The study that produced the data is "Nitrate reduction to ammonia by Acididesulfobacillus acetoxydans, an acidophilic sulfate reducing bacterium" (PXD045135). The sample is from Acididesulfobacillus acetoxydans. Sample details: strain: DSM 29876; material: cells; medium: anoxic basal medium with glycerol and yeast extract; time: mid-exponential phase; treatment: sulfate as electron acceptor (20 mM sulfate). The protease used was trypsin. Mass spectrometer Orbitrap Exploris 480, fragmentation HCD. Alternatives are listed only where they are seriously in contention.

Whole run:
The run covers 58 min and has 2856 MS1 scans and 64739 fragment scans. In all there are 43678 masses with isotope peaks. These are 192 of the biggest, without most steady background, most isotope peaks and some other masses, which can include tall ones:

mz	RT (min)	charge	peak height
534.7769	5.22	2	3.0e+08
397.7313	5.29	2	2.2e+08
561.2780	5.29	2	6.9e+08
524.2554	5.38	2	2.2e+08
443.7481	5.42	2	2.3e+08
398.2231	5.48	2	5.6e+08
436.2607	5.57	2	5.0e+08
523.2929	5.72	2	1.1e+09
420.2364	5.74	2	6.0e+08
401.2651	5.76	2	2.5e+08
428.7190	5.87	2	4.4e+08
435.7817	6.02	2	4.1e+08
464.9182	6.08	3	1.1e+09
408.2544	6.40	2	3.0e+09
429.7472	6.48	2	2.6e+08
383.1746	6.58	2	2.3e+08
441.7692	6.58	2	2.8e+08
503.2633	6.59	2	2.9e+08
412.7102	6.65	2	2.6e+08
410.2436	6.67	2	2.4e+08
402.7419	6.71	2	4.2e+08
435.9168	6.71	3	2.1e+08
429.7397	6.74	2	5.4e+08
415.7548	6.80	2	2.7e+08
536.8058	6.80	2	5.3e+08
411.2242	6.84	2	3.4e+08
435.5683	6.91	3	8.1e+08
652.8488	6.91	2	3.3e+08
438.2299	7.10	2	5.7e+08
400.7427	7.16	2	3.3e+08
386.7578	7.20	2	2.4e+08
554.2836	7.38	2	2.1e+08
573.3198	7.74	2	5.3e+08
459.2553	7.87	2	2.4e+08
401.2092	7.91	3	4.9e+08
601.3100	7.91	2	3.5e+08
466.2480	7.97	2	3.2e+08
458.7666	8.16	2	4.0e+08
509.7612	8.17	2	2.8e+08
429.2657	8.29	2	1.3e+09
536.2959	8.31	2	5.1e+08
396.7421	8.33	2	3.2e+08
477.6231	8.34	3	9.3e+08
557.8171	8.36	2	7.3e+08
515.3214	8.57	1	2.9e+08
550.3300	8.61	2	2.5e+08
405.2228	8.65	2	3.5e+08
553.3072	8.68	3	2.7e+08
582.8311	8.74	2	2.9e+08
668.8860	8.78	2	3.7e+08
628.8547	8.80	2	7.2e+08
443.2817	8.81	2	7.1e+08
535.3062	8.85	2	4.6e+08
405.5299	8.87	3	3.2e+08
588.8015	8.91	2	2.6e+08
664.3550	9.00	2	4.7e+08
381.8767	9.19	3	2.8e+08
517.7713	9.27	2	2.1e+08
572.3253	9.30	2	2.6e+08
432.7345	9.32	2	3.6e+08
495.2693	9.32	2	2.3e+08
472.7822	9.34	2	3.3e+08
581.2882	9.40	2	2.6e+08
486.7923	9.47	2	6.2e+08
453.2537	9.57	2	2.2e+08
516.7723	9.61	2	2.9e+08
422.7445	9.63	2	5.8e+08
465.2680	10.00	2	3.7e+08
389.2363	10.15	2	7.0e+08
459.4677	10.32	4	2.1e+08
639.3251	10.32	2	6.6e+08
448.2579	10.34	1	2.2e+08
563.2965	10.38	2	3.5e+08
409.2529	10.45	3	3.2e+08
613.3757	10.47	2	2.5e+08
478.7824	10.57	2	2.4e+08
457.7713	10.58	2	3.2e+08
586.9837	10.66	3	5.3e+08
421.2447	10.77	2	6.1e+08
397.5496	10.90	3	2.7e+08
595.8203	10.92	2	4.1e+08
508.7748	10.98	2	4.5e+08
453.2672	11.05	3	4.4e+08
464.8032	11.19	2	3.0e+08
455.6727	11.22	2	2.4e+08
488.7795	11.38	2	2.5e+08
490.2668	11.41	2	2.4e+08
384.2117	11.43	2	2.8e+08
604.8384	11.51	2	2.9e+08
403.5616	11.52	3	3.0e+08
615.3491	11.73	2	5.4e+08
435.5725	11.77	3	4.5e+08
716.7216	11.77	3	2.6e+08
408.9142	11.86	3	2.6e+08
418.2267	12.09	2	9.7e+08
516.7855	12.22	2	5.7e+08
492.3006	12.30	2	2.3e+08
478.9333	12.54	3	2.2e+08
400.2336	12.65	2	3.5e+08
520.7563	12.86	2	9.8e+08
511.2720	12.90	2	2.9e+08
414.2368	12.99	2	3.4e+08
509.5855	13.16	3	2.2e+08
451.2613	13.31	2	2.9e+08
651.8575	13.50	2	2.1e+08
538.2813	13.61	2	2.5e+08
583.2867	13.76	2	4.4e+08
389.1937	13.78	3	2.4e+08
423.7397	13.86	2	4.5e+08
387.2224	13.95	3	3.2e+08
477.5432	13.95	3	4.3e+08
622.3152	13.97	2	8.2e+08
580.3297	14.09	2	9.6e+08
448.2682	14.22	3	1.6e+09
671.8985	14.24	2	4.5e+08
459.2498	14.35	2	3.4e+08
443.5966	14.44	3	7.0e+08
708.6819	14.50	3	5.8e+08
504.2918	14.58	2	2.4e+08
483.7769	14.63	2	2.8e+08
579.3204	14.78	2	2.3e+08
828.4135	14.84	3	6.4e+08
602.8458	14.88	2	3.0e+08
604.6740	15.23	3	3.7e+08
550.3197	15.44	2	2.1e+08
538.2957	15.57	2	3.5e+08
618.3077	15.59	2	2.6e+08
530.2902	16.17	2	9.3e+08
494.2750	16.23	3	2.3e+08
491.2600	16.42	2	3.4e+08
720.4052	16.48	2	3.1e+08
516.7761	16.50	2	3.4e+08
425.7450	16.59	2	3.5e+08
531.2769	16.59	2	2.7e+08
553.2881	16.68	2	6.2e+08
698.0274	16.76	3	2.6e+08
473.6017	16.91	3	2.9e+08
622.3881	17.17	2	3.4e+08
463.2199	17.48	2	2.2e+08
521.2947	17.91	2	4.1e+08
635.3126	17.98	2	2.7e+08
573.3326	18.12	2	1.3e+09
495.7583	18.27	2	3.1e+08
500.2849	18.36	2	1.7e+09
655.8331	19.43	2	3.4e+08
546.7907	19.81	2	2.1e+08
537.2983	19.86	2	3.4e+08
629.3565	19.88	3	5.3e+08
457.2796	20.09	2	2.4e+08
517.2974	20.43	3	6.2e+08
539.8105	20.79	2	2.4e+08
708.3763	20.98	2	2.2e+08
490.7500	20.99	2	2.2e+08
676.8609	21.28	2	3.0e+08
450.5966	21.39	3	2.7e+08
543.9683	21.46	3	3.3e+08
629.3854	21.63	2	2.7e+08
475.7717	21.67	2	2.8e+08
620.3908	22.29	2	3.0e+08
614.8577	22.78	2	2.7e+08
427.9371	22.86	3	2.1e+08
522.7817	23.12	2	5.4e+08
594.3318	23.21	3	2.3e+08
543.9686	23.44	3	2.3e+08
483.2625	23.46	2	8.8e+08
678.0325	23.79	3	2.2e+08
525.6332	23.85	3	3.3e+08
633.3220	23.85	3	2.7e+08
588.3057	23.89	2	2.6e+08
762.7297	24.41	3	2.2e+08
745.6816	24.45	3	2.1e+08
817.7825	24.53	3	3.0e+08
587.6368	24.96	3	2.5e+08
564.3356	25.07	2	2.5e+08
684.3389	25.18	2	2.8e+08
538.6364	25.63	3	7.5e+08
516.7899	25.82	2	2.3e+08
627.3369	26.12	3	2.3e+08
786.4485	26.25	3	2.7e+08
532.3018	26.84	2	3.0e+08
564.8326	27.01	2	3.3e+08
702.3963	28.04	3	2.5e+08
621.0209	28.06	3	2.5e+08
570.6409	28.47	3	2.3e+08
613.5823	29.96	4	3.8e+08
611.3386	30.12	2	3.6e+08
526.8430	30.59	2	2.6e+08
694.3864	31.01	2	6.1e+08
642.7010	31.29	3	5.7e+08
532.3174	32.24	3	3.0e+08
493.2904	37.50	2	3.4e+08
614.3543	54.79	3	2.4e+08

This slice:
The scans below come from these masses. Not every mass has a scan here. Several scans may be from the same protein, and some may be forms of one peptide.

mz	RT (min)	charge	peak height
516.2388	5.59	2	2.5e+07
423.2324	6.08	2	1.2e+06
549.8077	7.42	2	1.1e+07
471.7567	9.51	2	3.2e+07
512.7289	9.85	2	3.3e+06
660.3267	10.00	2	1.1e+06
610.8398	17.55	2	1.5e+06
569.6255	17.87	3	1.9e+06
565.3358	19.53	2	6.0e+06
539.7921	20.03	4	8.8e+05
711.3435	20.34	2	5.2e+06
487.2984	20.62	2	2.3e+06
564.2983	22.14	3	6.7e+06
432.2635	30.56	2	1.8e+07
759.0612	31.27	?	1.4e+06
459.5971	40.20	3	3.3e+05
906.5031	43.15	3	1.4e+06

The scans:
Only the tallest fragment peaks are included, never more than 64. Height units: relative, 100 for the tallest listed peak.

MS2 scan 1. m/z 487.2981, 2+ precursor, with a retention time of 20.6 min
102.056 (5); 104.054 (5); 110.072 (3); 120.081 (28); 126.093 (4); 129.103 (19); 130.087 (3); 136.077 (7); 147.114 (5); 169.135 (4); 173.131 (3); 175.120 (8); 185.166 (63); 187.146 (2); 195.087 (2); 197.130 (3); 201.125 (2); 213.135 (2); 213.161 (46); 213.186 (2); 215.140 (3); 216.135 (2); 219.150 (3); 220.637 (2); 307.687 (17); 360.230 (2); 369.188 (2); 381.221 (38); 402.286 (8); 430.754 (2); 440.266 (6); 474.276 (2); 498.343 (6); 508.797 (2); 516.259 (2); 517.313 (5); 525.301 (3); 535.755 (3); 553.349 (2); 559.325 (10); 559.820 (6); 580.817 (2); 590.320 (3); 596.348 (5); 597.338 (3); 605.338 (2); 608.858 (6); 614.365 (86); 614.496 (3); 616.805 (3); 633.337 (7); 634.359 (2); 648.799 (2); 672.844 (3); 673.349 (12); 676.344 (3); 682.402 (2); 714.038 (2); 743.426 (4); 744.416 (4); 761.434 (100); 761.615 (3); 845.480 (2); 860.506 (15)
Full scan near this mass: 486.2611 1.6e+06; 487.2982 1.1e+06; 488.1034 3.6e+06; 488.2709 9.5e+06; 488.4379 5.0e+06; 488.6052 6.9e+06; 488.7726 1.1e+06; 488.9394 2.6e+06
Interpreted peaks:
* 120.081 = Imm-F
* 129.103 = y1-H2O
* 130.087 = y1-NH3
* 147.114 = y1
* 185.166 = a2
* 213.161 = b2
* 307.687 = y5^2+
* 360.230 = b3
* 369.188 = internal PDR
* 381.221 = y6^2+
* 402.286 = y3
* 430.754 = y7^2+
* 516.259 = internal FPDR
* 517.313 = y4
* 597.338 = y5-NH3
* 614.365 = y5
* 743.426 = y6-H2O
* 761.434 = y6
* 860.506 = y7
Ranked matches:
* IVFPDRVK: near certain, 99%
Source protein: LarA-like N-terminal domain-containing protein (DEACI_0069, A0A8S0XB46)

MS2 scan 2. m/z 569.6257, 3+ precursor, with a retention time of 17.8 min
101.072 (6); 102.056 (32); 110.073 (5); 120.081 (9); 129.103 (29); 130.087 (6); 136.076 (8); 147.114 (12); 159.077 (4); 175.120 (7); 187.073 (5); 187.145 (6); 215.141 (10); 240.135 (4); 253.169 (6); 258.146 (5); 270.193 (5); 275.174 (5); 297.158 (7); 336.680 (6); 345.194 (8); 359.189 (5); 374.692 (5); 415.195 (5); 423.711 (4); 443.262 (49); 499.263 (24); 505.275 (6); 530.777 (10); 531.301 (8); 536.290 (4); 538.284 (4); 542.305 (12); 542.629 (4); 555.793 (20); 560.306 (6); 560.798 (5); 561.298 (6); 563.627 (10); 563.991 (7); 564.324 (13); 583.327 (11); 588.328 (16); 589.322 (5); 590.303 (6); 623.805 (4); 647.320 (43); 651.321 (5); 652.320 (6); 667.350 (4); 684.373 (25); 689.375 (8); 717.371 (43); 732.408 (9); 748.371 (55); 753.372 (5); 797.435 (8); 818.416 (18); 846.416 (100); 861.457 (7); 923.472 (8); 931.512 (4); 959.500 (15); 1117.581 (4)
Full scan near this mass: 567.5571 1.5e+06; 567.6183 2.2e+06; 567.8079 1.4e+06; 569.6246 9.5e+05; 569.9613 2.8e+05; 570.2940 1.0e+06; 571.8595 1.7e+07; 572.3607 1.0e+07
Interpreted peaks:
* 101.072 = Imm-Q
* 102.056 = Imm-E
* 120.081 = Imm-F
* 129.103 = y1-H2O
* 130.087 = y1-NH3
* 147.114 = y1
* 159.077 = internal TG
* 187.073 = internal GE
* 187.145 = internal LT-CO
* 215.141 = internal LT
* 253.169 = b2-NH3
* 258.146 = y2-NH3
* 270.193 = b2
* 275.174 = y2
* 297.158 = internal PAQ
* 359.189 = b6^2+
* 374.692 = y7^2+
* 415.195 = b7-NH3^2+
* 423.711 = b7^2+
* 443.262 = y4
* 530.777 = b9^2+
* 531.301 = b4
* 563.627 = precursor-H2O^3+
* 583.327 = y6-CH4SO
* 588.328 = b5
* 590.303 = y5
* 623.805 = b11-H2O^2+
* 647.320 = y6
* 684.373 = y7-CH4SO
* 689.375 = a6
* 717.371 = b6
* 748.371 = y7
* 818.416 = a7
* 846.416 = b7
* 861.457 = y8
* 959.500 = b8
* 1117.581 = b10
Ranked matches:
* IRFNGEELTGM[+15.9949]PAQK: near certain, 99%
Source protein: ABC transporter (DEACI_0431, A0A8S0WE29)

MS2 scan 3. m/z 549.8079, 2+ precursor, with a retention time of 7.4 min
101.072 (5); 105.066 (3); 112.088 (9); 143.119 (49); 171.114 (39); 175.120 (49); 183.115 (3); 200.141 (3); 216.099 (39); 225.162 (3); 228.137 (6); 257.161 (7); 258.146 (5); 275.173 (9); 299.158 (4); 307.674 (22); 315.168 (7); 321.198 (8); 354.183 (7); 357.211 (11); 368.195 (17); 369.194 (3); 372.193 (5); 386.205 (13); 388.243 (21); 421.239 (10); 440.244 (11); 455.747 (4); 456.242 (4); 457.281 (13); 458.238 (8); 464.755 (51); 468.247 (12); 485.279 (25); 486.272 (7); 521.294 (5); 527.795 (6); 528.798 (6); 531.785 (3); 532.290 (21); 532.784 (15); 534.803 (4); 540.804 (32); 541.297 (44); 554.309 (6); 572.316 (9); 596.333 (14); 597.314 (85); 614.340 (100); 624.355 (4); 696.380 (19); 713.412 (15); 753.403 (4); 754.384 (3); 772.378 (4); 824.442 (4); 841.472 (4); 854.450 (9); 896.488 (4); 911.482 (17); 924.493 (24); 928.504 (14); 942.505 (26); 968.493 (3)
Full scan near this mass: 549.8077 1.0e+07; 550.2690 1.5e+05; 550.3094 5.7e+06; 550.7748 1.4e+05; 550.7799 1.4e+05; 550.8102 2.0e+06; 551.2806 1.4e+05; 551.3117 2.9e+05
Interpreted peaks:
* 101.072 = Imm-Q
* 112.088 = Imm-R-NH3
* 143.119 = a2
* 171.114 = b2
* 175.120 = y1
* 200.141 = internal QV-CO
* 216.099 = internal SQ
* 228.137 = internal QV
* 258.146 = b3
* 299.158 = y5-NH3^2+
* 307.674 = y5^2+
* 315.168 = internal SQV
* 357.211 = y6^2+
* 368.195 = b4-H2O
* 386.205 = b4
* 388.243 = y3
* 421.239 = y7^2+
* 455.747 = y8-H2O^2+
* 456.242 = y8-NH3^2+
* 457.281 = a5
* 464.755 = y8^2+
* 468.247 = b5-NH3
* 485.279 = b5
* 521.294 = y9^2+
* 540.804 = precursor-H2O^2+
* 541.297 = precursor-NH3^2+
* 596.333 = y5-H2O
* 597.314 = y5-NH3
* 614.340 = y5
* 696.380 = y6-NH3
* 713.412 = y6
* 824.442 = y7-NH3
* 841.472 = y7
* 911.482 = y8-NH3
* 924.493 = b9
* 928.504 = y8
Ranked matches:
* GISQVPEGRR: near certain, 99%
Source protein: ABC transporter (DEACI_0431, A0A8S0WE29)

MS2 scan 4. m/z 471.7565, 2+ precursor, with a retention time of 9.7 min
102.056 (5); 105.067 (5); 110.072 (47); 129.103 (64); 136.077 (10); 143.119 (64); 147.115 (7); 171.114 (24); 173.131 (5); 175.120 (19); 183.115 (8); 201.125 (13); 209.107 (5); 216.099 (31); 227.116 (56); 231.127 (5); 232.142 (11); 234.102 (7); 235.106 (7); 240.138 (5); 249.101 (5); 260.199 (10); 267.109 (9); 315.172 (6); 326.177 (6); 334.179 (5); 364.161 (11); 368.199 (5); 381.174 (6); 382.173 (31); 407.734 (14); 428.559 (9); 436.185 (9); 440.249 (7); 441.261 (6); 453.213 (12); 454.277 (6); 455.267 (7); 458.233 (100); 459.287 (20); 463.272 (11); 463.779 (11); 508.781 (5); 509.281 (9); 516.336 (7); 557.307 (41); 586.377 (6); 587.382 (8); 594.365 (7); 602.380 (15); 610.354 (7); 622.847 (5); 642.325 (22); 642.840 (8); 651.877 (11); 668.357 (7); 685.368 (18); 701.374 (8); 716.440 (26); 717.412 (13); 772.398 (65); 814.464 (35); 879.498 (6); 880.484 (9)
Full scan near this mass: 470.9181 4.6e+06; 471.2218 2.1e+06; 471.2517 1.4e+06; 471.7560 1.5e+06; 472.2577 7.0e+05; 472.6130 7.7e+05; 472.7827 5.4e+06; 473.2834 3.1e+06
Against scan 3, the neutral mass is about 156.10 Da lighter. Recurring here: that scan's b2 and y1. Moved by the same mass: that scan's y3 to 232.142 (y2 here), y5 to 458.233 (y4 here), y6 to 557.307 (y5 here), y7 to 685.368 (y6 here), y8 to 772.398 (y7 here).
Interpreted peaks:
* 102.056 = Imm-E
* 143.119 = a2
* 171.114 = b2
* 175.120 = y1
* 232.142 = y2
* 240.138 = b3-H2O
* 334.179 = y6-H2O^2+
* 368.199 = b4-H2O
* 458.233 = y4
* 557.307 = y5
* 685.368 = y6
* 772.398 = y7
Ranked matches:
* GISQVPEGR: near certain, 99%
Source protein: ABC transporter (DEACI_0431, A0A8S0WE29)

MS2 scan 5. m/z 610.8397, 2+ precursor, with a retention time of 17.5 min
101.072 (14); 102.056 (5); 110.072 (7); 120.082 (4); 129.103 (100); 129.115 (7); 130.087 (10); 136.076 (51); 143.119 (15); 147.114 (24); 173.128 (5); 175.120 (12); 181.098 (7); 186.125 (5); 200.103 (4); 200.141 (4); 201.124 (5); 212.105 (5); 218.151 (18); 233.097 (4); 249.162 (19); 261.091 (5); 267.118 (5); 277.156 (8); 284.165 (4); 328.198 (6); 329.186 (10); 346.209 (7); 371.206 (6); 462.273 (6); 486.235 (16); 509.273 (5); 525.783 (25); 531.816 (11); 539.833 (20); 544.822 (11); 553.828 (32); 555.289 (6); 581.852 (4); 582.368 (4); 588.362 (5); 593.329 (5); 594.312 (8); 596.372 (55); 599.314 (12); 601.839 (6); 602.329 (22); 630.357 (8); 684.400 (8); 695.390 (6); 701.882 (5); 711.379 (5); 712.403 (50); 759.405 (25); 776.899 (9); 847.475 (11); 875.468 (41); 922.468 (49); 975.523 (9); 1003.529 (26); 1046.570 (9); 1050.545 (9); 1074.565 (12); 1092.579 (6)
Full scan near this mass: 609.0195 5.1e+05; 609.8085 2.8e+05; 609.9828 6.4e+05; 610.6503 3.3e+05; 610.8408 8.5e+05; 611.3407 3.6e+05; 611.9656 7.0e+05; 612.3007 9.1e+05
Interpreted peaks:
* 101.072 = Imm-Q
* 129.103 = y1-H2O
* 129.115 = a1
* 130.087 = y1-NH3
* 136.076 = Imm-Y
* 147.114 = y1
* 200.141 = y2-H2O
* 201.124 = y2-NH3
* 218.151 = y2
* 328.198 = y3-H2O
* 329.186 = y3-NH3
* 346.209 = y3
* 371.206 = b3
* 486.235 = b4
* 509.273 = y4
* 599.314 = b5
* 601.839 = precursor-H2O^2+
* 602.329 = precursor-NH3^2+
* 712.403 = b6
* 847.475 = a7
* 875.468 = b7
* 1003.529 = b8
* 1046.570 = a9
* 1074.565 = b9
Ranked matches:
* RVDDLLYQAK: near certain, 99%
Source protein: Stage 0 sporulation protein A homolog (DEACI_2888, A0A8S0VXV7)

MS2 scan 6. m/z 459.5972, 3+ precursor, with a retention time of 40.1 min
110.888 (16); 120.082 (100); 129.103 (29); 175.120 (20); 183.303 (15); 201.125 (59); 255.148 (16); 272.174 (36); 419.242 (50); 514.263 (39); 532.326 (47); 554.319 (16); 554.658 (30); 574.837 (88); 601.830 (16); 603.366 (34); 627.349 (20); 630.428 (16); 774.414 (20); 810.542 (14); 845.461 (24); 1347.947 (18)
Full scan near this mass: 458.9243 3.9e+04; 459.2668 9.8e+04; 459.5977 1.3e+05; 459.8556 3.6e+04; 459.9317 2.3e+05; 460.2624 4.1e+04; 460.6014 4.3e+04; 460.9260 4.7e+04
Interpreted peaks:
* 120.082 = Imm-F
* 175.120 = y1
* 201.125 = a2
* 255.148 = y2-NH3
* 272.174 = y2
* 419.242 = y3
* 514.263 = b4
* 532.326 = y4
* 574.837 = y9^2+
* 601.830 = b10^2+
* 603.366 = y5
* 627.349 = b5
* 774.414 = b6
* 845.461 = b7
Ranked matches:
* DLERIFAIFPR: near certain, 99%
Source protein: ABC transporter (DEACI_0431, A0A8S0WE29)

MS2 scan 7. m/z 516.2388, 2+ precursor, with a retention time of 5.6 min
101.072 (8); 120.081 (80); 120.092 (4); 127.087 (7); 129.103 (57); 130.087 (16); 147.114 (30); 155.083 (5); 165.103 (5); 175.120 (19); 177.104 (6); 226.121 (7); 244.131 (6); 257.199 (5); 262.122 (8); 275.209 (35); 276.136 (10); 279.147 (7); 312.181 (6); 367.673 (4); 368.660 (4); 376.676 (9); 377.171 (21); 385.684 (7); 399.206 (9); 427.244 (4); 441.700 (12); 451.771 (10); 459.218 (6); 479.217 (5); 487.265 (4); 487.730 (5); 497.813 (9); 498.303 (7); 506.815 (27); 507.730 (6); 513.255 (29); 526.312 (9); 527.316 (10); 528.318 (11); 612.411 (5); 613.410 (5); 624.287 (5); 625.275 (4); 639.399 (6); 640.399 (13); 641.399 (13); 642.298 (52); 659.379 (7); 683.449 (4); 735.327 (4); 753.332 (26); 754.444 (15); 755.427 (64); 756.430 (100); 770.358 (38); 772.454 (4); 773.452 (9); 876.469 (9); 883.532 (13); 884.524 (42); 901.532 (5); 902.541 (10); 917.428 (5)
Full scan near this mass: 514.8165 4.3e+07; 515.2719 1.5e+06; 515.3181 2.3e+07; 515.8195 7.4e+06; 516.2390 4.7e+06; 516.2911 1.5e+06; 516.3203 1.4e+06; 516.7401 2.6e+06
Interpreted peaks:
* 101.072 = Imm-Q
* 120.081 = Imm-F
* 175.120 = y1
* 262.122 = b3
* 312.181 = y2
* 376.676 = y6-H2O^2+
* 377.171 = y6-NH3^2+
* 385.684 = y6^2+
* 399.206 = y3
* 459.218 = y7^2+
* 479.217 = y8-NH3^2+
* 487.730 = y8^2+
* 507.730 = precursor-NH3^2+
* 513.255 = y4
* 624.287 = y5-H2O
* 625.275 = y5-NH3
* 642.298 = y5
* 753.332 = y6-NH3
* 770.358 = y6
* 917.428 = y7
Ranked matches:
* GGFQENSHR: near certain, 99%
Source protein: LarA-like N-terminal domain-containing protein (DEACI_0069, A0A8S0XB46)

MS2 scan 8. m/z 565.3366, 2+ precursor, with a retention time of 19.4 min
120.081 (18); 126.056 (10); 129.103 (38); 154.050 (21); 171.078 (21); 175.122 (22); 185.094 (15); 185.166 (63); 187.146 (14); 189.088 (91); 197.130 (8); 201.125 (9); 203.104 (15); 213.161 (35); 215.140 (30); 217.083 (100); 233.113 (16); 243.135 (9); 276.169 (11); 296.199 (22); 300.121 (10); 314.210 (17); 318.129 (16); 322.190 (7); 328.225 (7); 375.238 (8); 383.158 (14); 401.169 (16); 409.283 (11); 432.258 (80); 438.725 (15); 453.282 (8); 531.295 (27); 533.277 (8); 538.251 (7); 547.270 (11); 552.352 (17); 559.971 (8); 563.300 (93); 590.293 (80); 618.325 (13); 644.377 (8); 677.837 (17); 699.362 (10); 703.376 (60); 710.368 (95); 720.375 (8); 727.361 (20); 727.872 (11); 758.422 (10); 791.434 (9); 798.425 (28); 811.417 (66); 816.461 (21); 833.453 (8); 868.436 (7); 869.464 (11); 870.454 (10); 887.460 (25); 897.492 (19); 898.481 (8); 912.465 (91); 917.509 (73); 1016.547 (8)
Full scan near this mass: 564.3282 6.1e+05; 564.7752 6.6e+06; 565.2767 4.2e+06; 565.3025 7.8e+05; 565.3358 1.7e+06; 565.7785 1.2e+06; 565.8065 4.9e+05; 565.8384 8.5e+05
Interpreted peaks:
* 129.103 = y1-H2O
* 185.166 = a2
* 213.161 = b2
* 296.199 = b3-H2O
* 314.210 = b3
* 328.225 = internal TLI
* 409.283 = b4-H2O
* 533.277 = y6
* 590.293 = y7
* 703.376 = y8
* 816.461 = y9
* 917.509 = y10
Ranked matches:
* IVTLIGSNGAGK: toss-up, 55%
* IVTLLGSNGAGK: long shot, 35%
The I/L forms fit the peaks equally well.
Source protein: ABC transporter (DEACI_0431, A0A8S0WE29)
Likely co-fragmented peptide: SETTFMGVTR (2+), giving y1 175.122, b2 217.083, y2 276.169, b3 318.129, y3 375.238, y4 432.258, y5 563.300, y6 710.368, y7 811.417, y8 912.465

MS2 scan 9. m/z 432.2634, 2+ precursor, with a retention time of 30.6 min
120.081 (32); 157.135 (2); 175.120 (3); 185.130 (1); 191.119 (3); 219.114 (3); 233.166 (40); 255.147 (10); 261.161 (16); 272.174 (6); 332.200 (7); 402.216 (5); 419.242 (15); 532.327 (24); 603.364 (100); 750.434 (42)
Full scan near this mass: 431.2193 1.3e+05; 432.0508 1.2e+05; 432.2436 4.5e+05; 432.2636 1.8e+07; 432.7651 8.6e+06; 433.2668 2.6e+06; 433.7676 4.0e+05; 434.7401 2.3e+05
Relative to scan 6, this peptide measures about 513.26 Da lighter. Shared peaks include scan 6's y1, y2, y3, y4 and y5. Moved by the same mass: that scan's b6 to 261.161 (b2 here), b7 to 332.200 (b3 here).
Interpreted peaks:
* 120.081 = Imm-F
* 157.135 = internal AI-CO
* 175.120 = y1
* 185.130 = internal AI
* 191.119 = internal FA-CO
* 219.114 = internal FA
* 233.166 = a2
* 255.147 = y2-NH3
* 261.161 = b2
* 272.174 = y2
* 332.200 = b3
* 402.216 = y3-NH3
* 419.242 = y3
* 532.327 = y4
* 603.364 = y5
* 750.434 = y6
Ranked matches:
* IFAIFPR: near certain, 99%
Source protein: ABC transporter (DEACI_0431, A0A8S0WE29)

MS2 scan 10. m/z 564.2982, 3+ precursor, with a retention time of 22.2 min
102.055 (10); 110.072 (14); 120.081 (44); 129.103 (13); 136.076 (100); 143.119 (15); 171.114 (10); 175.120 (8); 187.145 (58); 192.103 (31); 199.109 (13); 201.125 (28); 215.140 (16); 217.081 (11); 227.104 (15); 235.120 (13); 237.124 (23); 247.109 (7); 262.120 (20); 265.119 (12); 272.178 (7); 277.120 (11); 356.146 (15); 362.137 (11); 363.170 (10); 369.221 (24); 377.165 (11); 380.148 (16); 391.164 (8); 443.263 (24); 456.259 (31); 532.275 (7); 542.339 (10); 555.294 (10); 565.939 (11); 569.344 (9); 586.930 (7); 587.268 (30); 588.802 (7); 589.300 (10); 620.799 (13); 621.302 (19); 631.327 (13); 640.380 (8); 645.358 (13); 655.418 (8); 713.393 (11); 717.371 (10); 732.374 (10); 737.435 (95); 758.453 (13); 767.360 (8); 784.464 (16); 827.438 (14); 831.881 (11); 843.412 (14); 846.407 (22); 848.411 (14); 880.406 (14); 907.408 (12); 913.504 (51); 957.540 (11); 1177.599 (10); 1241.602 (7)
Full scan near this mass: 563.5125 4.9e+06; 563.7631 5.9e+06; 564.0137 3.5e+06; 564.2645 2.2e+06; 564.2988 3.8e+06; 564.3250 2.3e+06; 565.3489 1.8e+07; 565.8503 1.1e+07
Compared with scan 2, the neutral mass is about 15.98 Da lighter. Shared peaks include scan 2's b6, b7 and y4. Moved by the same mass: scan 2's y6 to 631.327, y7 to 732.374.
Interpreted peaks:
* 102.055 = Imm-E
* 120.081 = Imm-F
* 129.103 = y1-H2O
* 443.263 = y4
* 631.327 = y6
* 717.371 = b6
* 732.374 = y7
* 846.407 = b7
Ranked matches:
* IRFNGEELTGMPAQK: very likely, 90%
Source protein: ABC transporter (DEACI_0431, A0A8S0WE29)
Likely co-fragmented peptide: GGFEPALPSPR (2+), giving y1 175.120, b3 262.120, b4 391.164, y4 456.259, y5 569.344, y6 640.380, y7 737.435

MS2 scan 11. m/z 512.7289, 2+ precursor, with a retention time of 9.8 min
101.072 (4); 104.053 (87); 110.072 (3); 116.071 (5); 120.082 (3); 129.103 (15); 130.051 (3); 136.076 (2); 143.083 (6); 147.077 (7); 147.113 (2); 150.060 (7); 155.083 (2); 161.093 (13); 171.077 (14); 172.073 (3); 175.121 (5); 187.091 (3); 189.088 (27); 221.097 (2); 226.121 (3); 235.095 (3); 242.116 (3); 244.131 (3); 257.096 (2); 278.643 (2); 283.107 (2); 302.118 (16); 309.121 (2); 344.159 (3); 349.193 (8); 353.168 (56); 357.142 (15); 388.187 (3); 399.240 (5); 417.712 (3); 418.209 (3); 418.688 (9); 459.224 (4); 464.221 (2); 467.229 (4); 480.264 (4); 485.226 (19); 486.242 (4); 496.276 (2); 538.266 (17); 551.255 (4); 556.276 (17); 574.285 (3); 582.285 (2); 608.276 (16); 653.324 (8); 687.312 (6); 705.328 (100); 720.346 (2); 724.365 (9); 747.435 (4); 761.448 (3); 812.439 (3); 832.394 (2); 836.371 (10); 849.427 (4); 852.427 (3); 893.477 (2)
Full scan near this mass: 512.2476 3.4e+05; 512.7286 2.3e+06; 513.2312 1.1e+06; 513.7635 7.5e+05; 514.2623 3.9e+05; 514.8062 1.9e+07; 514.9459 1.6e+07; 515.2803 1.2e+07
Interpreted peaks:
* 104.053 = Imm-M
* 150.060 = y1
* 155.083 = internal PG
* 161.093 = a2
* 171.077 = b2-H2O
* 189.088 = b2
* 221.097 = y2
* 242.116 = internal PGS
* 244.131 = internal DK
* 302.118 = b3-H2O
* 344.159 = y7-H2O^2+
* 349.193 = y3
* 353.168 = y7^2+
* 357.142 = internal PGSD
* 388.187 = internal GSDK
* 418.688 = y8^2+
* 464.221 = y4
* 551.255 = y5
* 556.276 = internal PGSDKA
* 608.276 = y6
* 687.312 = y7-H2O
* 705.328 = y7
* 836.371 = y8
Ranked matches:
* STMPGSDKAM: near certain, 99%
Source protein: Galactitol permease IIC component (DEACI_1546, A0A8S0VWI0)

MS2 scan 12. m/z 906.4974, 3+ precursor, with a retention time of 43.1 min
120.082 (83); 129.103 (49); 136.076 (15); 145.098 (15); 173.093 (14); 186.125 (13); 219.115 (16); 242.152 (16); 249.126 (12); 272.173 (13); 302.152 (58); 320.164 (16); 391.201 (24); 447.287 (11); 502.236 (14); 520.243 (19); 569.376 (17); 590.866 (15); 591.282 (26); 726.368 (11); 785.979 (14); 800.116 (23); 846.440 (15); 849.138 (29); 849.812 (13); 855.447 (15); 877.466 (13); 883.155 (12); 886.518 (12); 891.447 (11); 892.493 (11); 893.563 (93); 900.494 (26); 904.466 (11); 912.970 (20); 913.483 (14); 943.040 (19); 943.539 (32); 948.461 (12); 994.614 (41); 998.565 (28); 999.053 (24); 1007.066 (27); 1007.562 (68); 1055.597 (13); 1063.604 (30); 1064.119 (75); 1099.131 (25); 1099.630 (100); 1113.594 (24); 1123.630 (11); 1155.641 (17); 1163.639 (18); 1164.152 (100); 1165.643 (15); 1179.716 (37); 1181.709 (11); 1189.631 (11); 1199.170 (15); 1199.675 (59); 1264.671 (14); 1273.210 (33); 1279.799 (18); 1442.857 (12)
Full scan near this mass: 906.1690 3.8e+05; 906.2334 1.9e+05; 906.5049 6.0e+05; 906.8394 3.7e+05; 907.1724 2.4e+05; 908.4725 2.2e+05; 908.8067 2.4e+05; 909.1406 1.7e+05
Interpreted peaks: no assignments
Ranked matches: no peptide assigned

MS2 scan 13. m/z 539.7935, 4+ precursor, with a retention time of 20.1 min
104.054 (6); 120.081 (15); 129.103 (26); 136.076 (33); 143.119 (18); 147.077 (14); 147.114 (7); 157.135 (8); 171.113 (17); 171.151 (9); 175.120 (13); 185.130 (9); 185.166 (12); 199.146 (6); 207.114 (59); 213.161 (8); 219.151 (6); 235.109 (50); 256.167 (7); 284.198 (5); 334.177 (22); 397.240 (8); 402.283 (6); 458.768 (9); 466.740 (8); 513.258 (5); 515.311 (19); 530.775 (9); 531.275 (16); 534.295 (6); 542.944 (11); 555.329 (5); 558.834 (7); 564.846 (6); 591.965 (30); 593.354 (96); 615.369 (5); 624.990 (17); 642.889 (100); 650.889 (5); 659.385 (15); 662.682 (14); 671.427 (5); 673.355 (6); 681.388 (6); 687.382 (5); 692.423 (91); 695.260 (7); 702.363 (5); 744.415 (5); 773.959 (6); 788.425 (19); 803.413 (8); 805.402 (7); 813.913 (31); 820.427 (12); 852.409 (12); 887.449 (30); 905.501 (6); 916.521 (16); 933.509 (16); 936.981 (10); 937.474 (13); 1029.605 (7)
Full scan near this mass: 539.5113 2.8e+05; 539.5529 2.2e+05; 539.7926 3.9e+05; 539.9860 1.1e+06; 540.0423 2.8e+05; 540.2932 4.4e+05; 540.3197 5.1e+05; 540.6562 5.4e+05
Interpreted peaks:
* 120.081 = Imm-F
* 143.119 = a2
* 171.113 = b2
* 175.120 = y1
* 284.198 = b3
* 513.258 = y4
* 542.944 = y14^3+
* 591.965 = y15^3+
* 624.990 = y16^3+
* 662.682 = y17^3+
* 805.402 = y14-NH3^2+
* 813.913 = y14^2+
* 887.449 = y15^2+
* 936.981 = y16^2+
Ranked matches:
* VAIVFPDRVKGGFQENSHR: very likely, 90%
Source protein: LarA-like N-terminal domain-containing protein (DEACI_0069, A0A8S0XB46)
Likely co-fragmented peptide: AYVVGVLKEGAEKVR (3+), giving b2 235.109, b3 334.177, y3 402.283, y6 659.385, y7 788.425, y8 916.521, y9 1029.605

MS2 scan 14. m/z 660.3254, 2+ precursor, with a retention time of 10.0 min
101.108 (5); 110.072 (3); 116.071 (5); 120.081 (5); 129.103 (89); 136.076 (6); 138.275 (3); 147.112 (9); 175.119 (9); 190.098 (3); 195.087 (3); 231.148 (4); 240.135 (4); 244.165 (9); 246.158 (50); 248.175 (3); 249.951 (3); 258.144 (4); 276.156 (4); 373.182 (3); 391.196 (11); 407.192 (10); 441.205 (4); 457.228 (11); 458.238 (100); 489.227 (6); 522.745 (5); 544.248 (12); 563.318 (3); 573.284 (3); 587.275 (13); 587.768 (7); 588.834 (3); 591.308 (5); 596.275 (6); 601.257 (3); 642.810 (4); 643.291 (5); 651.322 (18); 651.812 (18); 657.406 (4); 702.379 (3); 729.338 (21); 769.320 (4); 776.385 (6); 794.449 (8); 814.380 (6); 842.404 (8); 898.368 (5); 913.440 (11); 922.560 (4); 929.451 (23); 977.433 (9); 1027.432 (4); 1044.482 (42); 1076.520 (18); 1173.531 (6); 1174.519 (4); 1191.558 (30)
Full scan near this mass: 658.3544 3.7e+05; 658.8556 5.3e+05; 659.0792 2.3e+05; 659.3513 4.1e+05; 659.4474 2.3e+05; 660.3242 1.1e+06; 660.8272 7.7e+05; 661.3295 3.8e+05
Interpreted peaks:
* 101.108 = a1
* 110.072 = Imm-H
* 120.081 = Imm-F
* 129.103 = y1-H2O
* 147.112 = y1
* 248.175 = a2
* 258.144 = y2-H2O
* 276.156 = y2
* 373.182 = b3-H2O
* 391.196 = b3
* 407.192 = y3
* 457.228 = b8^2+
* 522.745 = b9^2+
* 544.248 = y4
* 563.318 = a5
* 587.275 = b10^2+
* 587.768 = y10-NH3^2+
* 591.308 = b5
* 596.275 = y10^2+
* 651.322 = precursor-H2O^2+
* 651.812 = precursor-NH3^2+
* 729.338 = y6
* 776.385 = b7
* 842.404 = y7
* 913.440 = b8
* 929.451 = y8
* 1027.432 = y9-NH3
* 1044.482 = b9
* 1173.531 = b10
* 1174.519 = y10-NH3
* 1191.558 = y10
Ranked matches:
* KFDSIGQHMEK: near certain, 99%
Source protein: LarA-like N-terminal domain-containing protein (DEACI_0069, A0A8S0XB46)

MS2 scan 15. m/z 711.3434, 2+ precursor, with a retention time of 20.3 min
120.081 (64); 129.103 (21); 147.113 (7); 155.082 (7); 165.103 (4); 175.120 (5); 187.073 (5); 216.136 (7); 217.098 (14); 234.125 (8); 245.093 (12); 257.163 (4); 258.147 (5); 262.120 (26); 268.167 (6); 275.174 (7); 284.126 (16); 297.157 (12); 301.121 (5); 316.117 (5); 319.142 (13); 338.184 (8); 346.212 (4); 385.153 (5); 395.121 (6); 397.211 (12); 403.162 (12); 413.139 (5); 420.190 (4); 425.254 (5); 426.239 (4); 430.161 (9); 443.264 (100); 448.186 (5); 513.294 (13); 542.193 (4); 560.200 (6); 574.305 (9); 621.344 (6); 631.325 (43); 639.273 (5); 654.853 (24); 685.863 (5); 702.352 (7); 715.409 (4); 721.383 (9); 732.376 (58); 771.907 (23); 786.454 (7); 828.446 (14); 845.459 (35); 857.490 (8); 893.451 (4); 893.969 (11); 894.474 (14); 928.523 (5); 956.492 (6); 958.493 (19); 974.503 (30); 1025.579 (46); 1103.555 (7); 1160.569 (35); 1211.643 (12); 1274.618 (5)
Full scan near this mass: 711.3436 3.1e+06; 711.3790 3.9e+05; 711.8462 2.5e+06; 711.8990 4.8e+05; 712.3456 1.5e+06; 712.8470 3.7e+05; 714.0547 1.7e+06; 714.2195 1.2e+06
Relative to scan 10, the neutral mass is about 269.20 Da lighter. Shared peaks include scan 10's y4, y6 and y7.
Interpreted peaks:
* 120.081 = Imm-F
* 129.103 = y1-H2O
* 147.113 = y1
* 187.073 = internal GE
* 234.125 = a2
* 245.093 = b2-NH3
* 257.163 = y2-H2O
* 258.147 = y2-NH3
* 262.120 = b2
* 275.174 = y2
* 297.157 = internal PAQ
* 316.117 = internal GEE
* 319.142 = b3
* 346.212 = y3
* 420.190 = a4
* 425.254 = y4-H2O
* 426.239 = y4-NH3
* 430.161 = internal NGEE
* 443.264 = y4
* 448.186 = b4
* 560.200 = b5-NH3
* 574.305 = y5
* 631.325 = y6
* 732.376 = y7
* 845.459 = y8
* 956.492 = y9-H2O
* 974.503 = y9
* 1103.555 = y10
* 1160.569 = y11
* 1274.618 = y12
Ranked matches:
* FNGEELTGMPAQK: near certain, 99%
Source protein: ABC transporter (DEACI_0431, A0A8S0WE29)

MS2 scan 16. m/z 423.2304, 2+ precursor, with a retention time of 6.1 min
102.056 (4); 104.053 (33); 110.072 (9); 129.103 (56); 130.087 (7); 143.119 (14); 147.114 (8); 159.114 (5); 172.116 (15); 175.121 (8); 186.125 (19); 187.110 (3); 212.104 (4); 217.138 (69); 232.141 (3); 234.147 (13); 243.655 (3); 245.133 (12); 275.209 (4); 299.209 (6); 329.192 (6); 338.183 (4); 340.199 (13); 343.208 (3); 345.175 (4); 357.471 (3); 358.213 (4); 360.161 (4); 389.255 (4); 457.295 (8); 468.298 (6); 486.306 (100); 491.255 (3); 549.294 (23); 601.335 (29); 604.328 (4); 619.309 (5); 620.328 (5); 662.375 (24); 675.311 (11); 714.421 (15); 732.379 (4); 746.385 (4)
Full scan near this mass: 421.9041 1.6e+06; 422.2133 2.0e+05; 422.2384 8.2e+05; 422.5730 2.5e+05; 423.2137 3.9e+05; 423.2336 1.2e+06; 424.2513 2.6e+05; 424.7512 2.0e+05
Interpreted peaks:
* 104.053 = Imm-M
* 129.103 = y1-H2O
* 130.087 = y1-NH3
* 147.114 = y1
* 186.125 = internal GK
* 212.104 = internal PGG
* 217.138 = a2
* 243.655 = y5^2+
* 245.133 = b2
* 275.209 = y2
* 340.199 = internal PGGK
* 360.161 = b3
* 389.255 = y4
* 486.306 = y5
* 601.335 = y6
* 714.421 = y7
Ranked matches:
* MIDPGGKK: very likely, 90%
Source protein: Stage 0 sporulation protein A homolog (DEACI_2888, A0A8S0VXV7)

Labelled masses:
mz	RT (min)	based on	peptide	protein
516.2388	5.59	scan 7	GGFQENSHR	LarA-like N-terminal domain-containing protein (A0A8S0XB46)
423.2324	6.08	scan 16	MIDPGGKK	Stage 0 sporulation protein A homolog (A0A8S0VXV7)
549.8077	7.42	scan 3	GISQVPEGRR	ABC transporter (A0A8S0WE29)
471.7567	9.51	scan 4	GISQVPEGR	ABC transporter (A0A8S0WE29)
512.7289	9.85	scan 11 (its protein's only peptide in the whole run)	STMPGSDKAM	Galactitol permease IIC component (A0A8S0VWI0) (rests on one peptide)
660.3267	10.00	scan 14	KFDSIGQHMEK	LarA-like N-terminal domain-containing protein (A0A8S0XB46)
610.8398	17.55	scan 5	RVDDLLYQAK	Stage 0 sporulation protein A homolog (A0A8S0VXV7)
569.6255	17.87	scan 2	IRFNGEELTGM[+15.9949]PAQK	ABC transporter (A0A8S0WE29)
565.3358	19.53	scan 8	IVTLIGSNGAGK (I or L uncertain)	ABC transporter (A0A8S0WE29)
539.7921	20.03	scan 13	VAIVFPDRVKGGFQENSHR	LarA-like N-terminal domain-containing protein (A0A8S0XB46)
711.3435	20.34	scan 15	FNGEELTGMPAQK	ABC transporter (A0A8S0WE29)
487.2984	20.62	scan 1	IVFPDRVK	LarA-like N-terminal domain-containing protein (A0A8S0XB46)
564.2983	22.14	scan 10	IRFNGEELTGMPAQK	ABC transporter (A0A8S0WE29)
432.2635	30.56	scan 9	IFAIFPR	ABC transporter (A0A8S0WE29)
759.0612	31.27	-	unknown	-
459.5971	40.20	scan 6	DLERIFAIFPR	ABC transporter (A0A8S0WE29)
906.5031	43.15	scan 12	unknown	-

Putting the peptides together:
- Scans 1, 7, 13 and 14: 4 peptides of LarA-like N-terminal domain-containing protein (DEACI_0069, A0A8S0XB46). These scans cover residues 66-84 and 232-242 of its 479 residues.
- Scans 2, 3, 4, 6, 8, 9, 10 and 15: 7 peptides of ABC transporter (DEACI_0431, A0A8S0WE29). These scans cover residues 29-40, 58-72, 77-86 and 113-123 of its 234 residues.
- Scans 5 and 16: 2 peptides of Stage 0 sporulation protein A homolog (DEACI_2888, A0A8S0VXV7). These scans cover residues 1-8 and 525-534 of its 548 residues.